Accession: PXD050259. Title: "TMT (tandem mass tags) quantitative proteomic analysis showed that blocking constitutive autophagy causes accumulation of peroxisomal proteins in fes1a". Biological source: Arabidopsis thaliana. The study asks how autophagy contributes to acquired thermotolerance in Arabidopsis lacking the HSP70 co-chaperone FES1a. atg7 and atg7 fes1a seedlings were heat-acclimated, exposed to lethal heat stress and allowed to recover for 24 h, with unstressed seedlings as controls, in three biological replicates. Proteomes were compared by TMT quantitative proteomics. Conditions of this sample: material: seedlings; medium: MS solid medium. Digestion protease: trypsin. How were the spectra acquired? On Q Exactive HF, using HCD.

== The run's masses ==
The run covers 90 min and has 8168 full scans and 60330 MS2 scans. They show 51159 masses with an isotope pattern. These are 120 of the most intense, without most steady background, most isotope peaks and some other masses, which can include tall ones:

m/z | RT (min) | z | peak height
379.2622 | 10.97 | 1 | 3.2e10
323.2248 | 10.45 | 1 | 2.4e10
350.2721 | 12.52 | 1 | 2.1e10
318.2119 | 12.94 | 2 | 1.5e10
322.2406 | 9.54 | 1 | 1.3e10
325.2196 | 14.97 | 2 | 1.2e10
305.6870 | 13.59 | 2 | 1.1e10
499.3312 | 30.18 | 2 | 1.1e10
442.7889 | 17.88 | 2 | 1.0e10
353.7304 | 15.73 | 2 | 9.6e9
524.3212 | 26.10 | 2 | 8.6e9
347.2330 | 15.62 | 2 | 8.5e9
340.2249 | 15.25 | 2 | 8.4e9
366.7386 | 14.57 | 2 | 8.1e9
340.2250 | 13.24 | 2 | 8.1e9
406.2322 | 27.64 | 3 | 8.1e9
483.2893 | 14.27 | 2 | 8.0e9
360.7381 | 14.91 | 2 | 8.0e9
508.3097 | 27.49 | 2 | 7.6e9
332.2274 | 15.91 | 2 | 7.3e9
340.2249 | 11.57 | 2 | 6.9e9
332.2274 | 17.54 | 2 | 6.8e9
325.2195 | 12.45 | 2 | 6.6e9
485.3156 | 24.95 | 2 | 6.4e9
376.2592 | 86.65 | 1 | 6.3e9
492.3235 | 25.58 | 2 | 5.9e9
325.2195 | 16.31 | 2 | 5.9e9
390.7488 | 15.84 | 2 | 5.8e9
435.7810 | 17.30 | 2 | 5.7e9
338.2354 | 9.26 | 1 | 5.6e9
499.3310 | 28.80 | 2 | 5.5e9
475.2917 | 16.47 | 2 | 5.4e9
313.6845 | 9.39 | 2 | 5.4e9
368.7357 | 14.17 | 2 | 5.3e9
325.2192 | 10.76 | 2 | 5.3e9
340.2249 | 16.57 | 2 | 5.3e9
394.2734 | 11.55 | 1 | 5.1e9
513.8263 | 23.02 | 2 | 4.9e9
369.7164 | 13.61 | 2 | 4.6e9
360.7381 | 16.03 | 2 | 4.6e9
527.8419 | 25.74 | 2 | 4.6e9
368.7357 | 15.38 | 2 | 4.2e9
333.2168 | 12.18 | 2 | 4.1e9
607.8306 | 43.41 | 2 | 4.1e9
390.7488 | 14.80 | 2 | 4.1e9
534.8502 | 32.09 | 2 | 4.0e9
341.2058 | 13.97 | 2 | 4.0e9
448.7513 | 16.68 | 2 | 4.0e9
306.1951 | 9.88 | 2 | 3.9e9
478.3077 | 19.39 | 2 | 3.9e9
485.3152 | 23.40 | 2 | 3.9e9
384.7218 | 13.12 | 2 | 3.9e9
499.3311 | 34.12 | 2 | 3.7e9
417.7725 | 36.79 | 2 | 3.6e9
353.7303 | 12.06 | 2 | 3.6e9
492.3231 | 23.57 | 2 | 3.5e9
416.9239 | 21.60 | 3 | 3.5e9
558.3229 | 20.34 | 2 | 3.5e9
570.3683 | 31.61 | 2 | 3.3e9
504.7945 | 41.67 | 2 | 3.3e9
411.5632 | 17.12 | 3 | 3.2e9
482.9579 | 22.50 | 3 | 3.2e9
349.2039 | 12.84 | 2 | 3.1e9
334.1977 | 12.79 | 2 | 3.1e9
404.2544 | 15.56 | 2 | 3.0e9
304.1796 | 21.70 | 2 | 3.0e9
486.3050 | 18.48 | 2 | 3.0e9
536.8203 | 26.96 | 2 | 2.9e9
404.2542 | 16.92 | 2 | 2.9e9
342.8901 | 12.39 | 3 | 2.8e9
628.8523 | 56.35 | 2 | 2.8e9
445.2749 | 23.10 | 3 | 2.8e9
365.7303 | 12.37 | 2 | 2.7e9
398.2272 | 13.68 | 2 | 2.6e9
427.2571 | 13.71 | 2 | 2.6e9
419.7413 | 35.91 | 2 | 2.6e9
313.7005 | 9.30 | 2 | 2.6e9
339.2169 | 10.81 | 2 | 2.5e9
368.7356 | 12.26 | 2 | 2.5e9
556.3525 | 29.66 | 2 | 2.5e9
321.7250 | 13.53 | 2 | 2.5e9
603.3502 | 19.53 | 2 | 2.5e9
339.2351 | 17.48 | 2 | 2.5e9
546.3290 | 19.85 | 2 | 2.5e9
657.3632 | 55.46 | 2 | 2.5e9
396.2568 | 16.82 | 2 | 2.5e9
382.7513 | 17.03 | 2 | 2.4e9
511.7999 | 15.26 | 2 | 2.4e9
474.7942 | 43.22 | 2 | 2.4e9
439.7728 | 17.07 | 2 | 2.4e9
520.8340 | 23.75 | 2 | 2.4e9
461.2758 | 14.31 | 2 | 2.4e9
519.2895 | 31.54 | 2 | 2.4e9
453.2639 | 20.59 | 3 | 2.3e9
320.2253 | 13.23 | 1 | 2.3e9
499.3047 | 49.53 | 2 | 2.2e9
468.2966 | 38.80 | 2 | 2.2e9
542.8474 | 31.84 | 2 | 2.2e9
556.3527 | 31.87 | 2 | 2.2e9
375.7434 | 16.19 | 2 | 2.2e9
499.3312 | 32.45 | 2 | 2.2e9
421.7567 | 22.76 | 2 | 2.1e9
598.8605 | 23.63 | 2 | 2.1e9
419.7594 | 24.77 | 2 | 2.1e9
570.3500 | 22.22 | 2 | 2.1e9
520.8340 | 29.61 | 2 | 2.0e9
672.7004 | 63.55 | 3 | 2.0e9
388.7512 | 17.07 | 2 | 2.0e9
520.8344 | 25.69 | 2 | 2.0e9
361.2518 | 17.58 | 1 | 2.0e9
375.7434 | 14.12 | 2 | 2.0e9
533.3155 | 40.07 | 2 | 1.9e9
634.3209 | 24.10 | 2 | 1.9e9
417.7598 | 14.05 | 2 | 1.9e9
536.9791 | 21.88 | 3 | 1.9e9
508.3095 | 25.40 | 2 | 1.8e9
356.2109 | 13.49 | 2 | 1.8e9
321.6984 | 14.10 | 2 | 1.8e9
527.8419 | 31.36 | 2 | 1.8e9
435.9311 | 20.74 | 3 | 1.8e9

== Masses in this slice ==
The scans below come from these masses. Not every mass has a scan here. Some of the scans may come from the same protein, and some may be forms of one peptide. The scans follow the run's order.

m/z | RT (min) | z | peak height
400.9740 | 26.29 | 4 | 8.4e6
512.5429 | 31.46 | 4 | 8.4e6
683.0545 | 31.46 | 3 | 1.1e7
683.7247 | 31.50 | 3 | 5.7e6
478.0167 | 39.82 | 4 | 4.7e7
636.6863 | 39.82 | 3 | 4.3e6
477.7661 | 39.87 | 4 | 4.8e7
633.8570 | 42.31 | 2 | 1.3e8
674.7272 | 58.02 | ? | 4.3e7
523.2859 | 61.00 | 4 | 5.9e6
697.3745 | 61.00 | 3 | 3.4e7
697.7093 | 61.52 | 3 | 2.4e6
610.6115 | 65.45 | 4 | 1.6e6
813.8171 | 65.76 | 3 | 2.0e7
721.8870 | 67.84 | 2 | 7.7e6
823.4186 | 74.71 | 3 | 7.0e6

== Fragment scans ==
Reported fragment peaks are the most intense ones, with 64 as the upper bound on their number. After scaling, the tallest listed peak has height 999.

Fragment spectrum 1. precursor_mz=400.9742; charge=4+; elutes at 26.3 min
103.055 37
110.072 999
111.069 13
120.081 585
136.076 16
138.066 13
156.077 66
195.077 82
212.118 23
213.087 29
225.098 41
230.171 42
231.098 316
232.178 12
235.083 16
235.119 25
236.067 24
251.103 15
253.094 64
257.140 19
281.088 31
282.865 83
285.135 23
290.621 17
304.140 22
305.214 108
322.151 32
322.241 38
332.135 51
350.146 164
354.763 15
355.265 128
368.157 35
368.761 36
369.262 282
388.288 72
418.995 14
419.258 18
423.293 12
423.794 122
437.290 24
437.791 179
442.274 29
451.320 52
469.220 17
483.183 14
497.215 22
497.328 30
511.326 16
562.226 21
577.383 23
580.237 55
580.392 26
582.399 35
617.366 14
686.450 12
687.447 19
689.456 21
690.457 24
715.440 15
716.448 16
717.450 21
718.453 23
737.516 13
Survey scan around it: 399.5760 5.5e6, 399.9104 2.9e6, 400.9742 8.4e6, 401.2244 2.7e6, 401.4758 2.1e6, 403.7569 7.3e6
Match: [TMTpro]-K[TMTpro]HFPDHPD, 99%
From: Nitrilase 1 (NIT1, P32961)
Labelled peaks:
110.072	H immonium
120.081	F immonium
213.087	y2-H2O
225.098	int(DH-CO)
231.098	y2
235.119	int(HP)
253.094	int(DH)
257.140	int(HF-CO)
285.135	int(HF)
290.621	y5^2+
305.214	tag ion
350.146	y3-H2O
368.157	y3
369.262	b1^2+
437.791	b2^2+
483.183	y4
497.215	int(HFPD)
511.326	b3^2+
562.226	y5-H2O
580.237	y5
617.366	b5^2+
737.516	b1

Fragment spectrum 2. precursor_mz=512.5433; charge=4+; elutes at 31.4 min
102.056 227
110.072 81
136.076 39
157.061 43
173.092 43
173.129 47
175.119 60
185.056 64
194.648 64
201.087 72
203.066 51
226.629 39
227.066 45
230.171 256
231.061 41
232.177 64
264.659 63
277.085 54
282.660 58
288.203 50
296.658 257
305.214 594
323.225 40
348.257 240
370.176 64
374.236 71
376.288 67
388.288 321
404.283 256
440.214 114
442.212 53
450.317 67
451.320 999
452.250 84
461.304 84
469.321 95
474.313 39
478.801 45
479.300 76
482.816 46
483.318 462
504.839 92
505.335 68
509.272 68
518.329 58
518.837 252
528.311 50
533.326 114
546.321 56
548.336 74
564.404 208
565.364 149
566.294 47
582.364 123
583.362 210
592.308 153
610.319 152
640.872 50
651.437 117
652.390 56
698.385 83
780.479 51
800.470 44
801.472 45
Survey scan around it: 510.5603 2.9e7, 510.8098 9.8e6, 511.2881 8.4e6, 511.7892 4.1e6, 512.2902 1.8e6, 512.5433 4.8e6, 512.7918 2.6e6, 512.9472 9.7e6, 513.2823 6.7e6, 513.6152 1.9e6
Match: [TMTpro]-VEK[TMTpro]AEDDSNK[TMTpro], 99%
From: Nitrilase 1 (NIT1, P32961) (or a close relative)
Labelled peaks:
102.056	E immonium
305.214	tag ion
376.288	a1
404.283	b1
451.320	y1
474.313	b3-H2O^2+
483.318	b3^2+
505.335	a2
518.837	b4^2+
533.326	b2
548.336	y2-NH3
565.364	y2
583.362	b5^2+
640.872	b6^2+
652.390	y3
698.385	b7^2+

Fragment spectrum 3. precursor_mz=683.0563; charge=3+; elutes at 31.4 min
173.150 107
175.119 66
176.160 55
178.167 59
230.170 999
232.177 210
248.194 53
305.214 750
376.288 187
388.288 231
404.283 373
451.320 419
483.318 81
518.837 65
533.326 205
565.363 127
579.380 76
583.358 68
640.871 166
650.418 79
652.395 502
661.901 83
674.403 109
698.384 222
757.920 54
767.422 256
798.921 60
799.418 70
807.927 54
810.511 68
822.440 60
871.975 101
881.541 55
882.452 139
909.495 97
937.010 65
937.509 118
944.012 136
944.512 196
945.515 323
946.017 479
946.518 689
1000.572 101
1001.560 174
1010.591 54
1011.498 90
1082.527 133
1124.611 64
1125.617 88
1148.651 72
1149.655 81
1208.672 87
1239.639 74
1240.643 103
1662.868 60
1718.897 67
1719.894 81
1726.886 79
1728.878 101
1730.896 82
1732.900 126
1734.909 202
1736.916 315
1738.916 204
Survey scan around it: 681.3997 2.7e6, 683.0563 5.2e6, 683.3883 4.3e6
Same neutral mass as scan 2, at another charge and at about the same time. Recurring here: scan 2's b3^2+, b4^2+, b5^2+, b6^2+, b7^2+, y1, y2 and y3.
Match: [TMTpro]-VEK[TMTpro]AEDDSNK[TMTpro], 99%
From: Nitrilase 1 (NIT1, P32961) (or a close relative)
Labelled peaks:
305.214	tag ion
376.288	a1
404.283	b1
451.320	y1
483.318	b3^2+
518.837	b4^2+
533.326	b2
565.363	y2
583.358	b5^2+
640.871	b6^2+
652.395	y3
698.384	b7^2+
757.920	y8^2+
767.422	y4
798.921	b9^2+
799.418	b9^2+ isotope
822.440	y9^2+
882.452	y5
1011.498	y6
1082.527	y7

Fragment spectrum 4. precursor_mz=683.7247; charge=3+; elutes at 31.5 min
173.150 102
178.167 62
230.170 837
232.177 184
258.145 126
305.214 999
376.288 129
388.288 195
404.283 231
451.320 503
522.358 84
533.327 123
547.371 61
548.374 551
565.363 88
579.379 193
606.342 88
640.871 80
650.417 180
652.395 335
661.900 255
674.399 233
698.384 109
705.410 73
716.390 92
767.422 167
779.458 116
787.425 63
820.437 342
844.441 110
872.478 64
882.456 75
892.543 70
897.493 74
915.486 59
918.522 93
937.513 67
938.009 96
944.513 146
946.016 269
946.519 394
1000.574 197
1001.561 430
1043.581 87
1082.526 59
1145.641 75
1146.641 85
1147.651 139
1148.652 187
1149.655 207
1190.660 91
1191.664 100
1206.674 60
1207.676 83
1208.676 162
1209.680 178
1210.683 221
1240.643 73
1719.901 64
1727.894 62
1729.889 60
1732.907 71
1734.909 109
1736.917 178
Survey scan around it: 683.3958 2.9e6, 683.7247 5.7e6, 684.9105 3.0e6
Match: [TMTpro]-VEK[TMTpro]AEDDSNK[TMTpro] isolated at M+2, 99%
From: Nitrilase 1 (NIT1, P32961) (or a close relative)
Labelled peaks:
305.214	tag ion
376.288	a1
404.283	b1
451.320	y1
533.327	b2
565.363	y2
640.871	b6^2+
652.395	y3
698.384	b7^2+
767.422	y4
882.456	y5
1082.526	y7

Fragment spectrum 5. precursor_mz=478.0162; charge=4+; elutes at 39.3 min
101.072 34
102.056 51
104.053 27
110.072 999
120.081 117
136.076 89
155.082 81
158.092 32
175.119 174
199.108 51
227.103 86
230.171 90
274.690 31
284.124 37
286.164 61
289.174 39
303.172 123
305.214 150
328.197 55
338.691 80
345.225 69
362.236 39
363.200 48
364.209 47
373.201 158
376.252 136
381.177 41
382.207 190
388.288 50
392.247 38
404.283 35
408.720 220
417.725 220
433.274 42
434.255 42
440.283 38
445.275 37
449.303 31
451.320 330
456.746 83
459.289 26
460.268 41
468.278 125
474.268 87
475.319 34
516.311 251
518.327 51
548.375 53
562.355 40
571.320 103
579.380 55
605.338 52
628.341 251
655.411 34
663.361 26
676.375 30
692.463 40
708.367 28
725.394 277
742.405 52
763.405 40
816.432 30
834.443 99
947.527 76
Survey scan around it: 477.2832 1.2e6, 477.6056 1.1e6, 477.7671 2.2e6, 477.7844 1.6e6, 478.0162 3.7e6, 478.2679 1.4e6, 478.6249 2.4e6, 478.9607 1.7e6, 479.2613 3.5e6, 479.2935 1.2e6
Match: [TMTpro]-YHASAIHVPGPEVAR isolated at M+1, 99%
From: Nitrilase 1 (NIT1, P32961)
Labelled peaks:
102.056	E immonium
110.072	H immonium
136.076	Y immonium
155.082	int(PG)
158.092	y1-NH3
175.119	y1
199.108	int(PE-CO)
227.103	int(PE)
284.124	int(GPE)
286.164	y5^2+
303.172	b2^2+
305.214	tag ion
328.197	y3-NH3
338.691	b3^2+
345.225	y3
363.200	y7^2+
373.201	b4-H2O^2+
381.177	int(PGPE)
382.207	b4^2+
408.720	b5-H2O^2+
417.725	b5^2+
440.283	a1
468.278	b1
474.268	y4
571.320	y5
605.338	b2
628.341	y6
676.375	b3
708.367	y7-NH3
725.394	y7
763.405	b4
816.432	b5-H2O
834.443	b5
947.527	b6

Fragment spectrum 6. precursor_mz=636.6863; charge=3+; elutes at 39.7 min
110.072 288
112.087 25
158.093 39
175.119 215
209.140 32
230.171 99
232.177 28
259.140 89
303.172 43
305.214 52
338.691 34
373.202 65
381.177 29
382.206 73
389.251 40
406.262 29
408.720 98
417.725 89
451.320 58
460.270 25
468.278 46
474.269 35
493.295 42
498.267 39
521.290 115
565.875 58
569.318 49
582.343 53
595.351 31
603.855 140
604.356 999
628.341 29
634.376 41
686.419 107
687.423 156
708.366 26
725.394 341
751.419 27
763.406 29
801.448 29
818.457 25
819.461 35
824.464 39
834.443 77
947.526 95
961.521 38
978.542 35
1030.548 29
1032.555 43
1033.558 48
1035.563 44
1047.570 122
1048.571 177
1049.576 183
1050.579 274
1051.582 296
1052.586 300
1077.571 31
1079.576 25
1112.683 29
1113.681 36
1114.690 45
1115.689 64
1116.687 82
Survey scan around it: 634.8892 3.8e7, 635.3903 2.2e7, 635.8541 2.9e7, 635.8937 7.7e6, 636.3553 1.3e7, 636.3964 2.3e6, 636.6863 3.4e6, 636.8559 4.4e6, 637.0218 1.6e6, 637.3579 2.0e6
Match: [TMTpro]-YHASAIHVPGPEVAR, 99%
From: Nitrilase 1 (NIT1, P32961)
Labelled peaks:
110.072	H immonium
112.087	R-NH3 immonium
158.093	y1-NH3
175.119	y1
303.172	b2^2+
305.214	tag ion
338.691	b3^2+
373.202	b4-H2O^2+
381.177	int(PGPE)
382.206	b4^2+
408.720	b5-H2O^2+
417.725	b5^2+
468.278	b1
474.269	y4
628.341	y6
708.366	y7-NH3
725.394	y7
763.406	b4
824.464	y8
834.443	b5
947.526	b6
961.521	y9

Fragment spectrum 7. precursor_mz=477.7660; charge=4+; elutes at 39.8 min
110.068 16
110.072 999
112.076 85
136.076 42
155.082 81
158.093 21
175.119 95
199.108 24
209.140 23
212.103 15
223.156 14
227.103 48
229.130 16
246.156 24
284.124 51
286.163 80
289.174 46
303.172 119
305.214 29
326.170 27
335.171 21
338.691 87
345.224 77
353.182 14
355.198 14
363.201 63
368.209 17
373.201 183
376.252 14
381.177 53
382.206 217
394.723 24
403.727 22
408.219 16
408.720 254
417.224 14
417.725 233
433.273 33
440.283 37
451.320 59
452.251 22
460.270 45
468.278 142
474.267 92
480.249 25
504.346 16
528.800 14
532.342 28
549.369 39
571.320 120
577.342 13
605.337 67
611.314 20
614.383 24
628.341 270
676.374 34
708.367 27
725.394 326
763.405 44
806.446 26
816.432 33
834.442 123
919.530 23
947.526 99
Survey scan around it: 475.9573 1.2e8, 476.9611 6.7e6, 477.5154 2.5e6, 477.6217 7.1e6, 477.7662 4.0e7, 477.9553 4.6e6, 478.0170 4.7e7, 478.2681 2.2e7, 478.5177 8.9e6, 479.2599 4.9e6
The same neutral mass as scan 6, in a different charge state and at about the same time. The peaks in common include that scan's b4^2+, b5, b5^2+, b6, y1, y4, y6 and y7.
Match: [TMTpro]-YHASAIHVPGPEVAR, 99%
From: Nitrilase 1 (NIT1, P32961)
Labelled peaks:
110.072	H immonium
136.076	Y immonium
155.082	int(PG)
158.093	y1-NH3
175.119	y1
199.108	int(PE-CO)
227.103	int(PE)
229.130	y2-NH3
246.156	y2
284.124	int(GPE)
286.163	y5^2+
303.172	b2^2+
305.214	tag ion
326.170	int(PEV)
338.691	b3^2+
345.224	y3
363.201	y7^2+
373.201	b4-H2O^2+
381.177	int(PGPE)
382.206	b4^2+
403.727	y8-H2O^2+
408.720	b5-H2O^2+
417.725	b5^2+
440.283	a1
468.278	b1
474.267	y4
480.249	int(PGPEV)
528.800	y10-H2O^2+
571.320	y5
577.342	a2
605.337	b2
611.314	y6-NH3
628.341	y6
676.374	b3
708.367	y7-NH3
725.394	y7
763.405	b4
806.446	y8-H2O
816.432	b5-H2O
834.442	b5
919.530	a6
947.526	b6

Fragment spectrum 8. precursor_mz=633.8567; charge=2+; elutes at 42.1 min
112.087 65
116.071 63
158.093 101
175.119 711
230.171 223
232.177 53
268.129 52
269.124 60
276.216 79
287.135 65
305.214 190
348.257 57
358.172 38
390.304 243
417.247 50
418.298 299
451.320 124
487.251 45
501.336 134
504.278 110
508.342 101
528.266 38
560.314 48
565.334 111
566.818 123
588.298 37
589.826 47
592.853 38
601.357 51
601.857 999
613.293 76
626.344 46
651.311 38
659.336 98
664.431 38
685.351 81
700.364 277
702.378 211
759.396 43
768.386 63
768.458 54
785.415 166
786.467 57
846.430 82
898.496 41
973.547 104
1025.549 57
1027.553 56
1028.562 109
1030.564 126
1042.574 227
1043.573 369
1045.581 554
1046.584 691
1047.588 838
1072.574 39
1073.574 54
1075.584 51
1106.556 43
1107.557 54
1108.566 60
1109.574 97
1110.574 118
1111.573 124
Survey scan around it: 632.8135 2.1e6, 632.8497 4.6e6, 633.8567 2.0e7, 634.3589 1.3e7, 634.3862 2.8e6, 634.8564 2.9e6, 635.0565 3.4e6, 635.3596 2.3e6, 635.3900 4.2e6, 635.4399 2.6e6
Match: [TMTpro]-LM[Oxidation]PTSLER, 99%
From: Nitrilase 1 (NIT1, P32961) (or a close relative)
Labelled peaks:
112.087	R-NH3 immonium
158.093	y1-NH3
175.119	y1
287.135	y2-NH3
305.214	tag ion
390.304	a1
417.247	y3
418.298	b1
487.251	y4-NH3
501.336	b2-CH4SO
504.278	y4
528.266	int(PTSLE)
565.334	b2
588.298	y5-NH3
601.857	precursor-CH4SO^2+
685.351	y6-NH3
702.378	y6
785.415	y7-CH4SO
786.467	b5-CH4SO

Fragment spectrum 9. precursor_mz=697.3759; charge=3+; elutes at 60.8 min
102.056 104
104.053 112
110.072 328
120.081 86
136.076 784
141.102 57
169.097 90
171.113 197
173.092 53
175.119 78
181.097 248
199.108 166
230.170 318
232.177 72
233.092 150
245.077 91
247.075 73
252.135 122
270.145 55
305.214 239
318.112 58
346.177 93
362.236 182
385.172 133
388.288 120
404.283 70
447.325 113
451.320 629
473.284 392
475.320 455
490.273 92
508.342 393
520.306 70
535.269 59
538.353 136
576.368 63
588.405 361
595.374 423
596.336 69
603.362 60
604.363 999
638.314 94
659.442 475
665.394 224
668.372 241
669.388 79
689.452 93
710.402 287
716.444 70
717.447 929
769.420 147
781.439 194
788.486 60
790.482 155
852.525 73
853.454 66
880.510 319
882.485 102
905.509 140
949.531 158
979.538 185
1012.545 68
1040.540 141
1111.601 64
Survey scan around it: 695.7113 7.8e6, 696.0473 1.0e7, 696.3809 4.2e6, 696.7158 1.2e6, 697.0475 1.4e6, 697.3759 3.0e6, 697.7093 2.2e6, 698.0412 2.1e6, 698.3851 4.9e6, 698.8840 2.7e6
Match: [TMTpro]-GIELYC[Carbamidomethyl]APTADGSK[TMTpro], 99%
From: Nitrilase 1 (NIT1, P32961) (or a close relative)
Labelled peaks:
102.056	E immonium
136.076	Y immonium
141.102	int(AP-CO)
169.097	int(AP)
171.113	int(PT-CO)
173.092	int(TA)
181.097	int(PT-H2O)
199.108	int(PT)
252.135	int(APT-H2O)
270.145	int(APT)
305.214	tag ion
362.236	b1
385.172	int(PTAD)
447.325	a2
451.320	y1
475.320	b2
490.273	y7^2+
538.353	y2
576.368	a3
595.374	y3
604.363	b3
689.452	a4
710.402	y4
717.447	b4
781.439	y5
880.510	b5
882.485	y6
979.538	y7
1012.545	a6
1040.540	b6

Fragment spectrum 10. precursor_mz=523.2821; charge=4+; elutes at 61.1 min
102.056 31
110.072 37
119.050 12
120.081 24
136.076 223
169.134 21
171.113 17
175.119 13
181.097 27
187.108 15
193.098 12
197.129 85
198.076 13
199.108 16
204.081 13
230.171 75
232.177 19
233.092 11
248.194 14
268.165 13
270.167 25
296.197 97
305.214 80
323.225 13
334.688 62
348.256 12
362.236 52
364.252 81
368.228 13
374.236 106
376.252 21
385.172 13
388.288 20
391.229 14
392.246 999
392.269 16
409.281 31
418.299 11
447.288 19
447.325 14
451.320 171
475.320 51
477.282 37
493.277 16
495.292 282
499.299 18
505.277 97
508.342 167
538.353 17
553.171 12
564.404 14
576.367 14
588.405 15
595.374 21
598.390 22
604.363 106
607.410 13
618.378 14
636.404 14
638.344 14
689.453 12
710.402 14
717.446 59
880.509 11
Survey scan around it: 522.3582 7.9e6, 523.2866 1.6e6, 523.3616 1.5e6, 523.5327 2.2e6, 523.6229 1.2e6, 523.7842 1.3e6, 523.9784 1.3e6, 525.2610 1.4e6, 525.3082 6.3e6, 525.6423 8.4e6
Same neutral mass as scan 9, at another charge and at about the same time. Shared peaks include that scan's b2, b3, b4, b5, y1, y2, y3 and y4.
Match: [TMTpro]-GIELYC[Carbamidomethyl]APTADGSK[TMTpro], 99%
From: Nitrilase 1 (NIT1, P32961) (or a close relative)
Labelled peaks:
102.056	E immonium
136.076	Y immonium
305.214	tag ion
362.236	b1
385.172	int(PTAD)
447.325	a2
451.320	y1
475.320	b2
538.353	y2
576.367	a3
595.374	y3
604.363	b3
689.453	a4
710.402	y4
717.446	b4
880.509	b5

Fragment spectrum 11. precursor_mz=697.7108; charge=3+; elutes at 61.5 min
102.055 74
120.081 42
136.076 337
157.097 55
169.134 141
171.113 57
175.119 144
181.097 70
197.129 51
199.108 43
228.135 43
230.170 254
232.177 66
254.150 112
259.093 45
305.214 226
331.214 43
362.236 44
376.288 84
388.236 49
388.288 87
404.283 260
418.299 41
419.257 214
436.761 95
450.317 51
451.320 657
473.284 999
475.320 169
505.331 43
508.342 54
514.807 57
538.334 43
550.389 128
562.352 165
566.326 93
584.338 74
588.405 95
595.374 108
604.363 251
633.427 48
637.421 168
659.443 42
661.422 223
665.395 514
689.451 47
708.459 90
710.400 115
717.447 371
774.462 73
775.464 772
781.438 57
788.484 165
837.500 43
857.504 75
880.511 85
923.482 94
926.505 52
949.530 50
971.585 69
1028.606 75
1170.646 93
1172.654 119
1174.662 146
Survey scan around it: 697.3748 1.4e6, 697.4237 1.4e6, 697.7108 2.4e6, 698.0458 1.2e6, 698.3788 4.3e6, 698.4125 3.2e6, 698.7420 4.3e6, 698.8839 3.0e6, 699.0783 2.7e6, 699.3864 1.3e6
Match: [TMTpro]-GIELYC[Carbamidomethyl]APTADGSK[TMTpro] isolated at M+1, 99%
From: Nitrilase 1 (NIT1, P32961) (or a close relative)
Labelled peaks:
102.055	E immonium
136.076	Y immonium
305.214	tag ion
362.236	b1
451.320	y1
475.320	b2
595.374	y3
604.363	b3
689.451	a4
710.400	y4
717.447	b4
781.438	y5
880.511	b5

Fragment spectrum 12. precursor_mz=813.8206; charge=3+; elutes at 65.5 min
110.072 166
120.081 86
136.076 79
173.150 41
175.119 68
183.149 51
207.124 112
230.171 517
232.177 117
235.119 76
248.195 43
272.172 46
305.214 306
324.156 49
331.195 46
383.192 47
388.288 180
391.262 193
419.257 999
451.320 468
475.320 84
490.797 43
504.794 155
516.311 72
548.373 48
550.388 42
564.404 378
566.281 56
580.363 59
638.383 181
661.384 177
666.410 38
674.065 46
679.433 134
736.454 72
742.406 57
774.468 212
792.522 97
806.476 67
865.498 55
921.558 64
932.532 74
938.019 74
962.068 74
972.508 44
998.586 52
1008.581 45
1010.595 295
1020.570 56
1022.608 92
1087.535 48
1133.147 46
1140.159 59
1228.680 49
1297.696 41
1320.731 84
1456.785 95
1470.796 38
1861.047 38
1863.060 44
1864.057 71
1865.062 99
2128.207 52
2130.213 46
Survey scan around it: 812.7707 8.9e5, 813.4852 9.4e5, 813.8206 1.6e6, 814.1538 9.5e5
Match: [TMTpro]-NPPELEK[TMTpro]TELDLK[TMTpro] isolated at M+1, 99%
From: UDP-glycosyltransferase 88A1 (UGT88A1, Q9LK73)
Labelled peaks:
305.214	tag ion
324.156	int(PPE)
391.262	a1
419.257	b1
451.320	y1
516.311	b2
564.404	y2
566.281	int(PPELE)
674.065	y12^3+
679.433	y3
742.406	b4
792.522	y4
921.558	y5
938.019	b11^2+
962.068	y11^2+
998.586	int(PPELEK[TMTpro])
1010.595	y12^2+
1022.608	y6

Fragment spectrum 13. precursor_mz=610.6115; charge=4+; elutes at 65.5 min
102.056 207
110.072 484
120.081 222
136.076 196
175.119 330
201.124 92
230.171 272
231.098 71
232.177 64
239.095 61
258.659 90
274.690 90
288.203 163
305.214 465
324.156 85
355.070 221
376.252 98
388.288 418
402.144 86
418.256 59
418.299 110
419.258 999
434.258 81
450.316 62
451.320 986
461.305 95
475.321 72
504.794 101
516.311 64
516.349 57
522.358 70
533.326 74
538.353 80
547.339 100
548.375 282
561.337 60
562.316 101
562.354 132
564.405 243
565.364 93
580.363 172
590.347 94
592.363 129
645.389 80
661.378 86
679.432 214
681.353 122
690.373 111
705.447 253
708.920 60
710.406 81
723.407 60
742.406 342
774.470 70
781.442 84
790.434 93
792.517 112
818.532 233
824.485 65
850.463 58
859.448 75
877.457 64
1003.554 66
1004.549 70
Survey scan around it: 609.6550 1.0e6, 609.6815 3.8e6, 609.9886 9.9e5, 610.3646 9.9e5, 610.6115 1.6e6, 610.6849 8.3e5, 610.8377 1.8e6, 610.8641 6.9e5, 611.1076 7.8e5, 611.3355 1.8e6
Match: [TMTpro]-NPPELEK[TMTpro]TELDLK[TMTpro] isolated at M+1, 99%
From: UDP-glycosyltransferase 88A1 (UGT88A1, Q9LK73)
Labelled peaks:
102.056	E immonium
305.214	tag ion
324.156	int(PPE)
419.258	b1
451.320	y1
516.311	b2
564.405	y2
679.432	y3
708.920	b7^2+
742.406	b4
792.517	y4

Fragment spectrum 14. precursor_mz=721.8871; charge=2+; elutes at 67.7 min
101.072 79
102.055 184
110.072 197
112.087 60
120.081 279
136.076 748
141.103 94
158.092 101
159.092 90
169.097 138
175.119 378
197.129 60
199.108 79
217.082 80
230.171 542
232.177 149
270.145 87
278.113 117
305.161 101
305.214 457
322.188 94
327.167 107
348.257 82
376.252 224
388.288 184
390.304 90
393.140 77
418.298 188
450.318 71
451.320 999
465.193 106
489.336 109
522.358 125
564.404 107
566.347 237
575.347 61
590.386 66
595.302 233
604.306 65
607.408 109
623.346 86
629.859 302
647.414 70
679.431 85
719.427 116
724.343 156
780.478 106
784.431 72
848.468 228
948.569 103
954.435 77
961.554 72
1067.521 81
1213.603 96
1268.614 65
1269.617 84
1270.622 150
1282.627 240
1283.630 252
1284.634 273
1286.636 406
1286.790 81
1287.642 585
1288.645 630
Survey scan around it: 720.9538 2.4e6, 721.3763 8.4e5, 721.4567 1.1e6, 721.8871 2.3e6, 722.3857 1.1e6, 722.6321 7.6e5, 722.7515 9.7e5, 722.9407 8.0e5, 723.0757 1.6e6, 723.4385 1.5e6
Match: [TMTpro]-AITEELC[Carbamidomethyl]FR, 99%
From: UDP-glycosyltransferase 88A1 (UGT88A1, Q9LK73)
Labelled peaks:
102.055	E immonium
112.087	R-NH3 immonium
120.081	F immonium
158.092	y1-NH3
175.119	y1
305.161	y2-NH3
305.214	tag ion
322.188	y2
348.257	a1
376.252	b1
465.193	y3-NH3
489.336	b2
590.386	b3
595.302	y4
719.427	b4
724.343	y5
848.468	b5
954.435	y7
961.554	b6
1067.521	y8

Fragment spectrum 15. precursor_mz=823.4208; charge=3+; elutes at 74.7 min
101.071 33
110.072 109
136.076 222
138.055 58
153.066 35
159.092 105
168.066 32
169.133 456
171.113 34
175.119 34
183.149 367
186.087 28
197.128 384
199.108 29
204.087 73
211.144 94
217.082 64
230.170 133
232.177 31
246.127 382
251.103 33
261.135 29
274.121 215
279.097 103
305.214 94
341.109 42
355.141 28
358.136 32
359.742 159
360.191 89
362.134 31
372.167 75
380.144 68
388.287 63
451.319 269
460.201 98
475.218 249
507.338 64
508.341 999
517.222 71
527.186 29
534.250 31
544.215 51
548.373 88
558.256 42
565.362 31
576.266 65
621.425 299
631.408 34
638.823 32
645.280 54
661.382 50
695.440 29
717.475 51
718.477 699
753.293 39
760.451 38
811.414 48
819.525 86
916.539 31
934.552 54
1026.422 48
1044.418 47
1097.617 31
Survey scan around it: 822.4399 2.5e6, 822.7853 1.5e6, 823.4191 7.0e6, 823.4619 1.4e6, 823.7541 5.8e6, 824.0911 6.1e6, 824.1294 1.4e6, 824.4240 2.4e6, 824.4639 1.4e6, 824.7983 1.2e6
Match: C[Carbamidomethyl]IWGQGDGSTIPVYDTPIGK[TMTpro], 99%
From: Nitrilase 1 (NIT1, P32961) (or a close relative)
Labelled peaks:
101.071	Q immonium
136.076	Y immonium
159.092	W immonium
169.133	int(PV-CO)
171.113	int(IG)
183.149	int(IP-CO)
186.087	int(GQ)
197.128	int(PV)
199.108	int(TP)
211.144	int(IP)
217.082	int(DT)
246.127	a2
251.103	int(YD-CO)
274.121	b2
279.097	int(YD)
305.214	tag ion
358.136	int(GQGD)
359.742	y4^2+
360.191	int(PVY)
362.134	int(YDT-H2O)
372.167	int(WGQ)
380.144	int(YDT)
451.319	y1
460.201	b3
475.218	int(PVYD)
508.341	y2
517.222	b4
576.266	int(PVYDT)
621.425	y3
645.280	b5
718.477	y4
819.525	y5
916.539	y6-H2O
934.552	y6
1044.418	b10-H2O
1097.617	y7

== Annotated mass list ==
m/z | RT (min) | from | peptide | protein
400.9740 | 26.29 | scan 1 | [TMTpro]-K[TMTpro]HFPDHPD | NIT1
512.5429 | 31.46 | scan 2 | [TMTpro]-VEK[TMTpro]AEDDSNK[TMTpro] | NIT1 (or a close relative)
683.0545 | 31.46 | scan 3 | [TMTpro]-VEK[TMTpro]AEDDSNK[TMTpro] | NIT1 (or a close relative)
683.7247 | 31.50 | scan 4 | [TMTpro]-VEK[TMTpro]AEDDSNK[TMTpro] isolated at M+2 | NIT1 (or a close relative)
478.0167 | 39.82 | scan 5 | [TMTpro]-YHASAIHVPGPEVAR isolated at M+1 | NIT1
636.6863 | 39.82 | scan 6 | [TMTpro]-YHASAIHVPGPEVAR | NIT1
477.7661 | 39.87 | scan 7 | [TMTpro]-YHASAIHVPGPEVAR | NIT1
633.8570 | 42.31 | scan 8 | [TMTpro]-LM[Oxidation]PTSLER | NIT1 (or a close relative)
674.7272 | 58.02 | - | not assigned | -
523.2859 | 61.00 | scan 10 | [TMTpro]-GIELYC[Carbamidomethyl]APTADGSK[TMTpro] | NIT1 (or a close relative)
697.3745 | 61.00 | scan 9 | [TMTpro]-GIELYC[Carbamidomethyl]APTADGSK[TMTpro] | NIT1 (or a close relative)
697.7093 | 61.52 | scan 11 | [TMTpro]-GIELYC[Carbamidomethyl]APTADGSK[TMTpro] isolated at M+1 | NIT1 (or a close relative)
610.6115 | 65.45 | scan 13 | [TMTpro]-NPPELEK[TMTpro]TELDLK[TMTpro] isolated at M+1 | UGT88A1
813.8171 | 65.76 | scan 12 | [TMTpro]-NPPELEK[TMTpro]TELDLK[TMTpro] isolated at M+1 | UGT88A1
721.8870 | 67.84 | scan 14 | [TMTpro]-AITEELC[Carbamidomethyl]FR | UGT88A1
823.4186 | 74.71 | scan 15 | C[Carbamidomethyl]IWGQGDGSTIPVYDTPIGK[TMTpro] | NIT1 (or a close relative)

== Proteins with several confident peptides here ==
- Scans 1, 2, 3, 4, 5, 6, 7, 8, 9, 10, 11 and 15: 6 peptides of Nitrilase 1 (NIT1, P32961). These scans cover residues 95-109, 153-180, 202-215, 242-249 and 337-346 of its 346 residues. 4 of the peptides could also come from a close relative.
- Scans 12, 13 and 14: 2 peptides of UDP-glycosyltransferase 88A1 (UGT88A1, Q9LK73). These scans cover residues 227-235 and 308-320 of its 462 residues.